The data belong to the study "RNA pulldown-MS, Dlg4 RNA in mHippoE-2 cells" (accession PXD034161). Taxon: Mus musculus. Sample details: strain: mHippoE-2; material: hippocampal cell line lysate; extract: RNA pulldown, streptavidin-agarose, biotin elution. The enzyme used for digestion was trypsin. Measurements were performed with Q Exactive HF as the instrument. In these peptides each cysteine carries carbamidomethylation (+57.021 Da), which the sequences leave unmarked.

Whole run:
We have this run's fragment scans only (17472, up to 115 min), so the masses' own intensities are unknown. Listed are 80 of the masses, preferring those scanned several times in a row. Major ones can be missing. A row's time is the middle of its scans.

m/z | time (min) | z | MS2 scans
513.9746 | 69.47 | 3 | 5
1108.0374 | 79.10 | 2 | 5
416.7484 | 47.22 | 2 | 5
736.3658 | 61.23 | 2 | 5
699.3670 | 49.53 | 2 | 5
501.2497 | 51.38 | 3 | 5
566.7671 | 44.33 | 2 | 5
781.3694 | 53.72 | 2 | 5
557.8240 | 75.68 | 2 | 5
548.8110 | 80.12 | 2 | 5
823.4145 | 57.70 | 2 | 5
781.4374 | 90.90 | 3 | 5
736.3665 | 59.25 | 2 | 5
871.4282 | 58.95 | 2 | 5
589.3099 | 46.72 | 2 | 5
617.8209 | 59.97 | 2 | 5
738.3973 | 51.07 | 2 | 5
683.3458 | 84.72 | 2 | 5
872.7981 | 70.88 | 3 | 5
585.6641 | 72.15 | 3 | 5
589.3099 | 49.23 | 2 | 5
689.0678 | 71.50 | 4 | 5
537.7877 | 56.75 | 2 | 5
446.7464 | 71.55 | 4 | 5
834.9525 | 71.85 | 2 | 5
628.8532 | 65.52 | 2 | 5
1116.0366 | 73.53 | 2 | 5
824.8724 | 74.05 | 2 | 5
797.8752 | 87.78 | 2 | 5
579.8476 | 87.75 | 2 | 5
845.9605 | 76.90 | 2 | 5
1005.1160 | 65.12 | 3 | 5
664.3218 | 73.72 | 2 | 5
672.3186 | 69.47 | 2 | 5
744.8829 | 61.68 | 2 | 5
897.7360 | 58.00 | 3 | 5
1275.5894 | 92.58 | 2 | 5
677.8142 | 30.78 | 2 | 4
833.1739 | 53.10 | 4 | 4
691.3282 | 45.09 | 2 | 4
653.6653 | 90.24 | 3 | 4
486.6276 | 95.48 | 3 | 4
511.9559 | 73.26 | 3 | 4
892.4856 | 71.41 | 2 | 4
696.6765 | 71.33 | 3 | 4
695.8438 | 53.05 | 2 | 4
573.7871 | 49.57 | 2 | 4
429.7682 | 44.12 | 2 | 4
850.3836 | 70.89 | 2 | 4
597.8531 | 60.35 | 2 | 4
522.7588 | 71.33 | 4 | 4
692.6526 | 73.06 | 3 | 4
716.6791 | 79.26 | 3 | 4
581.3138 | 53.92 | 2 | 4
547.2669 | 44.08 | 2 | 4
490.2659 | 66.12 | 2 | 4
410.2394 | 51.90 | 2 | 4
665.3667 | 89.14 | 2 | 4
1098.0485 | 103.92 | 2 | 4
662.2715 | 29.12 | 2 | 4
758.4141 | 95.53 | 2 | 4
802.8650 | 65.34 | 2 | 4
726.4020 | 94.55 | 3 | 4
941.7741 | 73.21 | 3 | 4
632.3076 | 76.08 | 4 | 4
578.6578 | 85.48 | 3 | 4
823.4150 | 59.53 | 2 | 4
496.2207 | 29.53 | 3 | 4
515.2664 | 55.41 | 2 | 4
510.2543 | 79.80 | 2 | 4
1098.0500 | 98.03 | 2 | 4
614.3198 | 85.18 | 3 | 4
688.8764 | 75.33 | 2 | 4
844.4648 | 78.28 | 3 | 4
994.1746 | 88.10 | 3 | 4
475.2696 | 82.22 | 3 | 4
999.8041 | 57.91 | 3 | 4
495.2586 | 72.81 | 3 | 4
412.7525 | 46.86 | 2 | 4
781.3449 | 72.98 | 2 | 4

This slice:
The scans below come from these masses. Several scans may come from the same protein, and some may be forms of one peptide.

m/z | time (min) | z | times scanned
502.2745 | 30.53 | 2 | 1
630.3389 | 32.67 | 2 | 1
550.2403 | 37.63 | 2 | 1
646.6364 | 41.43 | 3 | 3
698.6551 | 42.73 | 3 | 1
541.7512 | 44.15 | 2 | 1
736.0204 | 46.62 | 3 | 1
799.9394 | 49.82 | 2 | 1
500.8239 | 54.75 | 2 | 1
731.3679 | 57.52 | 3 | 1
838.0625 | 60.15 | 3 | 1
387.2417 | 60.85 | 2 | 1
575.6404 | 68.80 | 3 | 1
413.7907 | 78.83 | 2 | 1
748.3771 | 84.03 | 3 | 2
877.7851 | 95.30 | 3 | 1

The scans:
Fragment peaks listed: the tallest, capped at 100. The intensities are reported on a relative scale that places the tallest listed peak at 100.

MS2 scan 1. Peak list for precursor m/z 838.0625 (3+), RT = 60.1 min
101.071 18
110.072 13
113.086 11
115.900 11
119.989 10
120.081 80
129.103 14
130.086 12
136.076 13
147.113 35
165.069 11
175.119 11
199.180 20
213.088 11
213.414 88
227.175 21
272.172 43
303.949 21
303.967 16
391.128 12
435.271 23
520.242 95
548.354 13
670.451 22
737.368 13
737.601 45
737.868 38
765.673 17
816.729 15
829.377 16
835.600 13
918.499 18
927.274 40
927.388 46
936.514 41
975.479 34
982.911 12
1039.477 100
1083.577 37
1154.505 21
Proposed peptide: ILAHLTGTEFM(ox)QDPDEEFM(ox)KK (high, 90%)
Labelled peaks: 147.113 -> y1+, 1039.477 -> y8+, 520.242 -> y8++, 1154.505 -> y9+, 982.911 -> y16++, 227.175 -> b2+, 435.271 -> b4+, 548.354 -> b5+, 936.514 -> b9+, 1083.577 -> b10+, 129.103 -> y1-H2O+, 130.086 -> y1-NH3+, 975.479 -> y8-CH4SO+, 918.499 -> b9-H2O+, 199.180 -> a2+, 816.729 -> parent-CH4SO+++, 213.088 -> int DP, 391.128 -> int M(ox)QD, 101.071 -> imm. Q, 110.072 -> imm. H, 120.081 -> imm. F

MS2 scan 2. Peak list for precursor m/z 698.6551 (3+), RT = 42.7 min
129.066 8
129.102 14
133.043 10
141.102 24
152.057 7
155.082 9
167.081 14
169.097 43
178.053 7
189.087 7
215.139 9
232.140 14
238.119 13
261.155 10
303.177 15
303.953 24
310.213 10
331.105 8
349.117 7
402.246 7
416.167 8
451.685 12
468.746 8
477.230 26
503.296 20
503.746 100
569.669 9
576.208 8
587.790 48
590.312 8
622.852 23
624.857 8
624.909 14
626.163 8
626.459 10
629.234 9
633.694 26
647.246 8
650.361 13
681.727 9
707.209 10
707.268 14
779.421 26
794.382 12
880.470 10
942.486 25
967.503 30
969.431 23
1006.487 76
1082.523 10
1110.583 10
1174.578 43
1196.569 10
Proposed peptide: STCSSAAPSAPAPAM(ox)TISENK (high, 90%)
Labelled peaks: 261.155 -> y2+, 477.230 -> y4+, 590.312 -> y5+, 1006.487 -> y9+, 503.746 -> y9++, 1174.578 -> y11+, 587.790 -> y11++, 189.087 -> b2+, 349.117 -> b3+, 129.102 -> y1-H2O+, 942.486 -> y9-CH4SO+, 1110.583 -> y11-CH4SO+, 331.105 -> b3-H2O+, 576.208 -> b6-H2O+, 647.246 -> b7-H2O+, 133.043 -> imm. C(cam)
Another precursor seems to contribute: GAANDSTQFTVAGR [z=2] - 129.066 -> b2+, 232.140 -> y2+, 303.177 -> y3+, 402.246 -> y4+, 503.296 -> y5+, 650.361 -> y6+

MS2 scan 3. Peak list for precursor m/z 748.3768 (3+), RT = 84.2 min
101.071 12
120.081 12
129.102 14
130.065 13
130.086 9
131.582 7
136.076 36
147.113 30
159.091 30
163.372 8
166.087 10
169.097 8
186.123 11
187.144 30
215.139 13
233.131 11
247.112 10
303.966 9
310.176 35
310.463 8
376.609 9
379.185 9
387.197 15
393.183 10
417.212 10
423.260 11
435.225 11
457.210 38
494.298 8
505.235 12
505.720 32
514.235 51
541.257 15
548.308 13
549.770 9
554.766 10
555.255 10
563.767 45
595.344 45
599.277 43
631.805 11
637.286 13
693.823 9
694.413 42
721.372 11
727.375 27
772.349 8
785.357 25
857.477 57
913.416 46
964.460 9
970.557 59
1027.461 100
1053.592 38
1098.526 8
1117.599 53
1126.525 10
Proposed peptide: TERPDWQNVM(ox)LYVTAIYK (very high, 99%)
Labelled peaks: 147.113 -> y1+, 310.176 -> y2+, 423.260 -> y3+, 494.298 -> y4+, 595.344 -> y5+, 694.413 -> y6+, 857.477 -> y7+, 970.557 -> y8+, 1117.599 -> y9+, 387.197 -> b3+, 599.277 -> b5+, 785.357 -> b6+, 393.183 -> b6++, 913.416 -> b7+, 457.210 -> b7++, 1027.461 -> b8+, 514.235 -> b8++, 1126.525 -> b9+, 563.767 -> b9++, 637.286 -> b10++, 693.823 -> b11++, 129.102 -> y1-H2O+, 130.086 -> y1-NH3+, 1053.592 -> y9-CH4SO+, 721.372 -> y12-NH3++, 505.720 -> b8-NH3++, 554.766 -> b9-H2O++, 555.255 -> b9-NH3++, 1098.526 -> a9+, 247.112 -> int VM(ox), 435.225 -> int YVTA, 101.071 -> imm. Q, 136.076 -> imm. Y, 159.091 -> imm. W

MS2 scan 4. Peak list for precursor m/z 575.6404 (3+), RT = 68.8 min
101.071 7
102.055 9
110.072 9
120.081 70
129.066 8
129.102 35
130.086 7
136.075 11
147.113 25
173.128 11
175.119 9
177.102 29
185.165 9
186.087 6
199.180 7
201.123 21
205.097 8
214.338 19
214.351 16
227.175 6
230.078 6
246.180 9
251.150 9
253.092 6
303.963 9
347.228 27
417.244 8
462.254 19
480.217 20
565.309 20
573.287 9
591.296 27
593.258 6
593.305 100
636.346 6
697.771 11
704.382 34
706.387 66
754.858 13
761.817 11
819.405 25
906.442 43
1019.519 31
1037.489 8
Proposed peptide: LHDNLIISDLEN(deam)TVK (very high, 99%)
Labelled peaks: 147.113 -> y1+, 246.180 -> y2+, 347.228 -> y3+, 462.254 -> y4+, 591.296 -> y5+, 704.382 -> y6+, 819.405 -> y7+, 906.442 -> y8+, 1019.519 -> y9+, 251.150 -> b2+, 480.217 -> b4+, 593.305 -> b5+, 706.387 -> b6+, 129.102 -> y1-H2O+, 130.086 -> y1-NH3+, 573.287 -> y5-H2O+, 565.309 -> a5+, 173.128 -> int IS-CO, 199.180 -> int LI-CO, 201.123 -> int IS, 227.175 -> int LI, 230.078 -> int DN, 253.092 -> int HD, 102.055 -> imm. E, 110.072 -> imm. H

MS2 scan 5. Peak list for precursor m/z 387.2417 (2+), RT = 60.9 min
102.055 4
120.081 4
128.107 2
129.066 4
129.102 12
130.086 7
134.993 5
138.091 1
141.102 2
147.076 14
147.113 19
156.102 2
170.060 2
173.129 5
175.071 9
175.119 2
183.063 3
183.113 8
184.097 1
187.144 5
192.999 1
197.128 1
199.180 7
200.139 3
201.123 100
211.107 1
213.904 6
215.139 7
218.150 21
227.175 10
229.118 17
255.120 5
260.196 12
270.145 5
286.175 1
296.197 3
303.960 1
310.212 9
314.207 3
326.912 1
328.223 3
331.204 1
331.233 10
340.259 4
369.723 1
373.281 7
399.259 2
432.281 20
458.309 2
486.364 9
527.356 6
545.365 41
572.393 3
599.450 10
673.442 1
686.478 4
Proposed peptide: DLLTLAK (very high, 99%)
Labelled peaks: 147.113 -> y1+, 218.150 -> y2+, 331.233 -> y3+, 432.281 -> y4+, 545.365 -> y5+, 229.118 -> b2+, 129.102 -> y1-H2O+, 130.086 -> y1-NH3+, 200.139 -> y2-H2O+, 527.356 -> y5-H2O+, 211.107 -> b2-H2O+, 201.123 -> a2+, 314.207 -> a3+, 187.144 -> int LT-CO, 197.128 -> int LT-H2O, 199.180 -> int LL-CO, 215.139 -> int LT, 227.175 -> int LL, 286.175 -> int TLA, 310.212 -> int LLT-H2O, 328.223 -> int LLT, 399.259 -> int LTLA

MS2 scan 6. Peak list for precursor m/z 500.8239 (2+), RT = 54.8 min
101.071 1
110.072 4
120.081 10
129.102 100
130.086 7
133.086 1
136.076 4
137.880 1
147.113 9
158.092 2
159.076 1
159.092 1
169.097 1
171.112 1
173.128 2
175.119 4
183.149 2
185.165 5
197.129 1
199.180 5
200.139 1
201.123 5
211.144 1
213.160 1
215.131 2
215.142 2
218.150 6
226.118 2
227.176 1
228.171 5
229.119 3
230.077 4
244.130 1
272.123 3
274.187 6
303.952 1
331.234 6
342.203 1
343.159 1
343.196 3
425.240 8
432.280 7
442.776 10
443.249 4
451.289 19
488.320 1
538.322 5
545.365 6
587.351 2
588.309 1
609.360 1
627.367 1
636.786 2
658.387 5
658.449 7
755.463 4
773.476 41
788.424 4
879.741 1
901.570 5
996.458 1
Against scan 5, this peptide measures about 227.16 Da heavier. The peaks in common include scan 5's y1+, y2+, y3+, y4+ and y5+.
Proposed peptide: VKDLLTLAK (very high, 99%)
Labelled peaks: 147.113 -> y1+, 218.150 -> y2+, 331.234 -> y3+, 432.280 -> y4+, 545.365 -> y5+, 658.449 -> y6+, 773.476 -> y7+, 901.570 -> y8+, 451.289 -> y8++, 228.171 -> b2+, 343.196 -> b3+, 129.102 -> y1-H2O+, 130.086 -> y1-NH3+, 200.139 -> y2-H2O+, 201.123 -> y2-NH3+, 755.463 -> y7-H2O+, 442.776 -> y8-NH3++, 211.144 -> b2-NH3+, 342.203 -> int DLL, 443.249 -> int DLLT

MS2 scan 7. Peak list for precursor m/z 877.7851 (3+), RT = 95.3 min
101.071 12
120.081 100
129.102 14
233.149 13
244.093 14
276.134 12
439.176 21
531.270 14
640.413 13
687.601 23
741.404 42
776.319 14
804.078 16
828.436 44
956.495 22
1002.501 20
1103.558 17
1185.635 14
Proposed peptide: GLIHAYEFAVDQLAFQSPLPVCR (high, 90%)
Labelled peaks: 531.270 -> y4+, 741.404 -> y6+, 828.436 -> y7+, 956.495 -> y8+, 1103.558 -> y9+, 1002.501 -> b9+, 244.093 -> int DQ, 276.134 -> int FQ, 101.071 -> imm. Q, 120.081 -> imm. F

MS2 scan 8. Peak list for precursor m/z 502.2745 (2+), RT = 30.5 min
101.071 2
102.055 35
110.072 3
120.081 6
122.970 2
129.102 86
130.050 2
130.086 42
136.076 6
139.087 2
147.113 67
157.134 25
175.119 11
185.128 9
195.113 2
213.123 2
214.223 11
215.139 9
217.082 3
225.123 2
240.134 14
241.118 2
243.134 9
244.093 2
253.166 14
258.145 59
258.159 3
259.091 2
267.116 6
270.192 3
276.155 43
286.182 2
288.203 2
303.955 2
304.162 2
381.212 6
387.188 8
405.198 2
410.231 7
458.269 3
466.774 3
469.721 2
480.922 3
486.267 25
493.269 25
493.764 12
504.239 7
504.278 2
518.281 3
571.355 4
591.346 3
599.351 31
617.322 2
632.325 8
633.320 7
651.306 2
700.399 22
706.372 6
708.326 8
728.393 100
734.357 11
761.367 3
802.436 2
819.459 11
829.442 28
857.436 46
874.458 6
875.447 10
Proposed peptide: LRSELEEK (very high, 98%)
Labelled peaks: 147.113 -> y1+, 276.155 -> y2+, 405.198 -> y3+, 518.281 -> y4+, 734.357 -> y6+, 270.192 -> b2+, 486.267 -> b4+, 599.351 -> b5+, 728.393 -> b6+, 857.436 -> b7+, 129.102 -> y1-H2O+, 130.086 -> y1-NH3+, 258.145 -> y2-H2O+, 387.188 -> y3-H2O+, 253.166 -> b2-NH3+, 458.269 -> a4+, 571.355 -> a5+, 700.399 -> a6+, 829.442 -> a7+, 493.269 -> parent-H2O++, 493.764 -> parent-NH3++, 215.139 -> int EL-CO, 217.082 -> int SE, 225.123 -> int EL-H2O, 243.134 -> int EL, 259.091 -> int EE, 102.055 -> imm. E

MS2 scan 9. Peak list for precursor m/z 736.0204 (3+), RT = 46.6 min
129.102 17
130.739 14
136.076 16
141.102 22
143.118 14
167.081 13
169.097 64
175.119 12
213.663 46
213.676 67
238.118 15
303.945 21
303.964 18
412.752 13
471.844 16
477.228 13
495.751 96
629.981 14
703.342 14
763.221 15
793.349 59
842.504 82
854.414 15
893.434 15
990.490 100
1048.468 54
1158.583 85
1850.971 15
Proposed peptide: KSTCSSAAPSAPAPAMTISENK (low, 60%)
Labelled peaks: 477.228 -> y4+, 893.434 -> y8+, 990.490 -> y9+, 495.751 -> y9++, 1158.583 -> y11+, 793.349 -> b8+, 1048.468 -> b11+, 129.102 -> y1-H2O+, 141.102 -> int AP-CO, 169.097 -> int AP

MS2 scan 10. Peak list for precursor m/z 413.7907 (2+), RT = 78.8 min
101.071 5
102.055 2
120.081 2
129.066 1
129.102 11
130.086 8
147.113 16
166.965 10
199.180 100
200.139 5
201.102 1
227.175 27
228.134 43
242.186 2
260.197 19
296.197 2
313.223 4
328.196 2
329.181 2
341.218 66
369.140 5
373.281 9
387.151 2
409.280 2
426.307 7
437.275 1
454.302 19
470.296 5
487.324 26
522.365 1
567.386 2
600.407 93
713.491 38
Proposed peptide: not identified

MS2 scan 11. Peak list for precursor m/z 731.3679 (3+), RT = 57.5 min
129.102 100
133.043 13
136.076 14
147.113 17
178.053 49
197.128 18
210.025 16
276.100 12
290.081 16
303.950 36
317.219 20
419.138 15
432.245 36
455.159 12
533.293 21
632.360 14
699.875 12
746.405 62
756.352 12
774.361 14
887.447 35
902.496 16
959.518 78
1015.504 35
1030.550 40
Proposed peptide: TKSNDDLLAGM(ox)AGGVNVTN(deam)GIK (very high, 98%)
Labelled peaks: 147.113 -> y1+, 317.219 -> y3+, 432.245 -> y4+, 533.293 -> y5+, 632.360 -> y6+, 746.405 -> y7+, 902.496 -> y9+, 959.518 -> y10+, 1030.550 -> y11+, 774.361 -> b7+, 887.447 -> b8+, 1015.504 -> b10+, 129.102 -> y1-H2O+, 756.352 -> b7-H2O+, 276.100 -> int AGM(ox)

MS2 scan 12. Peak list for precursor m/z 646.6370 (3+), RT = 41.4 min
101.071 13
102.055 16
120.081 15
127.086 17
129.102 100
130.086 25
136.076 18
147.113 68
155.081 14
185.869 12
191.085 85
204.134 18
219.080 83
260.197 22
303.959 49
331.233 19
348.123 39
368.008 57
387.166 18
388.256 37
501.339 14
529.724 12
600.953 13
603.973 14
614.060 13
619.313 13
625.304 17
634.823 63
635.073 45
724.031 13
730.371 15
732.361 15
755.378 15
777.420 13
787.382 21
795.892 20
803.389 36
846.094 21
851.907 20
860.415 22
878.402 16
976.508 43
Proposed peptide: M(ox)AEQDNKEAQEM(ox)IGALK (very high, 99%)
Labelled peaks: 147.113 -> y1+, 260.197 -> y2+, 331.233 -> y3+, 388.256 -> y4+, 501.339 -> y5+, 777.420 -> y7+, 976.508 -> y9+, 795.892 -> y14++, 860.415 -> y15++, 219.080 -> b2+, 348.123 -> b3+, 129.102 -> y1-H2O+, 130.086 -> y1-NH3+, 787.382 -> y14-NH3++, 851.907 -> y15-NH3++, 155.081 -> b2-CH4SO+, 191.085 -> a2+, 625.304 -> parent-CH4SO+++, 101.071 -> imm. Q, 102.055 -> imm. E

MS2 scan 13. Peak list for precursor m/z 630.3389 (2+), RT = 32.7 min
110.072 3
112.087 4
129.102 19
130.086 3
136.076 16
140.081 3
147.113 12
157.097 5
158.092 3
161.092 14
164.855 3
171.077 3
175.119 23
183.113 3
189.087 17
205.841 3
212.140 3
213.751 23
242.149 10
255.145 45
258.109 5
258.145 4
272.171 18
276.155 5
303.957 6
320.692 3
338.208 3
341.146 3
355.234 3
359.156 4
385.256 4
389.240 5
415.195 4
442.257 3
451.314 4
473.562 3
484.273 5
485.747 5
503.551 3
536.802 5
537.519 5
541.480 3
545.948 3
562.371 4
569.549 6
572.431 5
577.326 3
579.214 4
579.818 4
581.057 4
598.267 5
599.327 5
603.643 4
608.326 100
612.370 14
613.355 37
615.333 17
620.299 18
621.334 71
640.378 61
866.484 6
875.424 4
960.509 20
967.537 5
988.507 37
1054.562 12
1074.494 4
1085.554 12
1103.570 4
Proposed peptide: TSSTSRPASLPR (very high, 99%)
Labelled peaks: 175.119 -> y1+, 272.171 -> y2+, 385.256 -> y3+, 640.378 -> y6+, 320.692 -> y6++, 442.257 -> y8++, 579.818 -> y11++, 189.087 -> b2+, 620.299 -> b6+, 875.424 -> b9+, 988.507 -> b10+, 1085.554 -> b11+, 158.092 -> y1-NH3+, 255.145 -> y2-NH3+, 866.484 -> y8-NH3+, 967.537 -> y9-NH3+, 484.273 -> y9-NH3++, 1054.562 -> y10-NH3+, 171.077 -> b2-H2O+, 258.109 -> b3-H2O+, 359.156 -> b4-H2O+, 485.747 -> b10-H2O++, 161.092 -> a2+, 960.509 -> a10+, 621.334 -> parent-H2O++, 112.087 -> imm. R-NH3

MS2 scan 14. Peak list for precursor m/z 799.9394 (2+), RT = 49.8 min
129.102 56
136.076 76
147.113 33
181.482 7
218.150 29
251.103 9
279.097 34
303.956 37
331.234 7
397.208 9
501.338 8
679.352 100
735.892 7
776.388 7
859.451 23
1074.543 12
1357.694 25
Proposed peptide: KLPSVSQGAN(deam)DVALAK (high, 90%)
Labelled peaks: 147.113 -> y1+, 218.150 -> y2+, 331.234 -> y3+, 501.338 -> y5+, 859.451 -> y9+, 1074.543 -> y11+, 1357.694 -> y14+, 679.352 -> y14++, 735.892 -> y15++, 129.102 -> y1-H2O+

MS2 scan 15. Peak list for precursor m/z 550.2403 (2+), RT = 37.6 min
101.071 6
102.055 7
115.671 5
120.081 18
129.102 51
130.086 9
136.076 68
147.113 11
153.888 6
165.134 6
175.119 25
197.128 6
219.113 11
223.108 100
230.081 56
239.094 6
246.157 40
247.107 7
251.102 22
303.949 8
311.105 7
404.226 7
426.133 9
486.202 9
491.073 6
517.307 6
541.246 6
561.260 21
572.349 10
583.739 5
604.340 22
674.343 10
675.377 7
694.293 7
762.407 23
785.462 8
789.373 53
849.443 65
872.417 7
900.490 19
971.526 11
Proposed peptide: YM(ox)DLAEN(deam)AR (very high, 99%)
Labelled peaks: 175.119 -> y1+, 246.157 -> y2+, 561.260 -> y5+, 674.343 -> y6+, 789.373 -> y7+, 311.105 -> b2+, 426.133 -> b3+, 247.107 -> b2-CH4SO+, 102.055 -> imm. E, 136.076 -> imm. Y

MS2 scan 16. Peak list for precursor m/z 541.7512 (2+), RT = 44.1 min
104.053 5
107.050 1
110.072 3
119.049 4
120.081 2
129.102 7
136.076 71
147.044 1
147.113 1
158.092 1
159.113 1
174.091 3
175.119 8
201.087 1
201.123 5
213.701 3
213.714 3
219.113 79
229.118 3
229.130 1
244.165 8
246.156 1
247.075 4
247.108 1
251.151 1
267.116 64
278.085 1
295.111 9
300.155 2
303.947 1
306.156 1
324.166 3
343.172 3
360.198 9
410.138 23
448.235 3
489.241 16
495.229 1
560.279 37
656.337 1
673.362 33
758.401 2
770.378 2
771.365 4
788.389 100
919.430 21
Proposed peptide: YMDLAENAR (very high, 99%)
Labelled peaks: 175.119 -> y1+, 246.156 -> y2+, 360.198 -> y3+, 489.241 -> y4+, 560.279 -> y5+, 673.362 -> y6+, 788.389 -> y7+, 919.430 -> y8+, 295.111 -> b2+, 410.138 -> b3+, 158.092 -> y1-NH3+, 229.130 -> y2-NH3+, 343.172 -> y3-NH3+, 656.337 -> y6-NH3+, 770.378 -> y7-H2O+, 771.365 -> y7-NH3+, 267.116 -> a2+, 201.087 -> int AE, 201.123 -> int DL-CO, 229.118 -> int DL, 247.075 -> int MD, 300.155 -> int DLA, 104.053 -> imm. M, 136.076 -> imm. Y

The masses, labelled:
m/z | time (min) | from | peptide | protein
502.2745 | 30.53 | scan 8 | LRSELEEK | Specc1l
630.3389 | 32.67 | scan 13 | TSSTSRPASLPR | Specc1l
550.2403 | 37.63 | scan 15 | YM(ox)DLAEN(deam)AR | Specc1l
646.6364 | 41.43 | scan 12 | M(ox)AEQDNKEAQEM(ox)IGALK | Specc1l
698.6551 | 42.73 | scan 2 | STCSSAAPSAPAPAM(ox)TISENK | Specc1l
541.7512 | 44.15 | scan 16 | YMDLAENAR | Specc1l
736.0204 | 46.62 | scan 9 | KSTCSSAAPSAPAPAMTISENK (uncertain) | Specc1l, if the peptide is right
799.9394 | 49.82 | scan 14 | KLPSVSQGAN(deam)DVALAK | Specc1l
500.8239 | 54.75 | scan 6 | VKDLLTLAK | Specc1l
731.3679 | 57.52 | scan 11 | TKSNDDLLAGM(ox)AGGVNVTN(deam)GIK | Specc1l
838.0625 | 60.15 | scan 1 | ILAHLTGTEFM(ox)QDPDEEFM(ox)KK | Pdlim7
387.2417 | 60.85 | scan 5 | DLLTLAK | Specc1l
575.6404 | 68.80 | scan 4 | LHDNLIISDLEN(deam)TVK | Specc1l
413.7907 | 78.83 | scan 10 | no label | -
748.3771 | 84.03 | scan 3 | TERPDWQNVM(ox)LYVTAIYK | Specc1l
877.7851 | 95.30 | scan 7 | GLIHAYEFAVDQLAFQSPLPVCR | Fbxw8

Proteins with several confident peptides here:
- Scans 2, 3, 4, 5, 6, 8, 11, 12, 13, 14, 15 and 16: 11 peptides of Cytospin-A (Specc1l, Q2KN98). These scans cover residues 52-73, 77-97, 137-152, 185-193, 496-504, 523-539, 673-680, 706-720, 921-932 and 1097-1114 of its 1118 residues. Scan 9 may belong here too.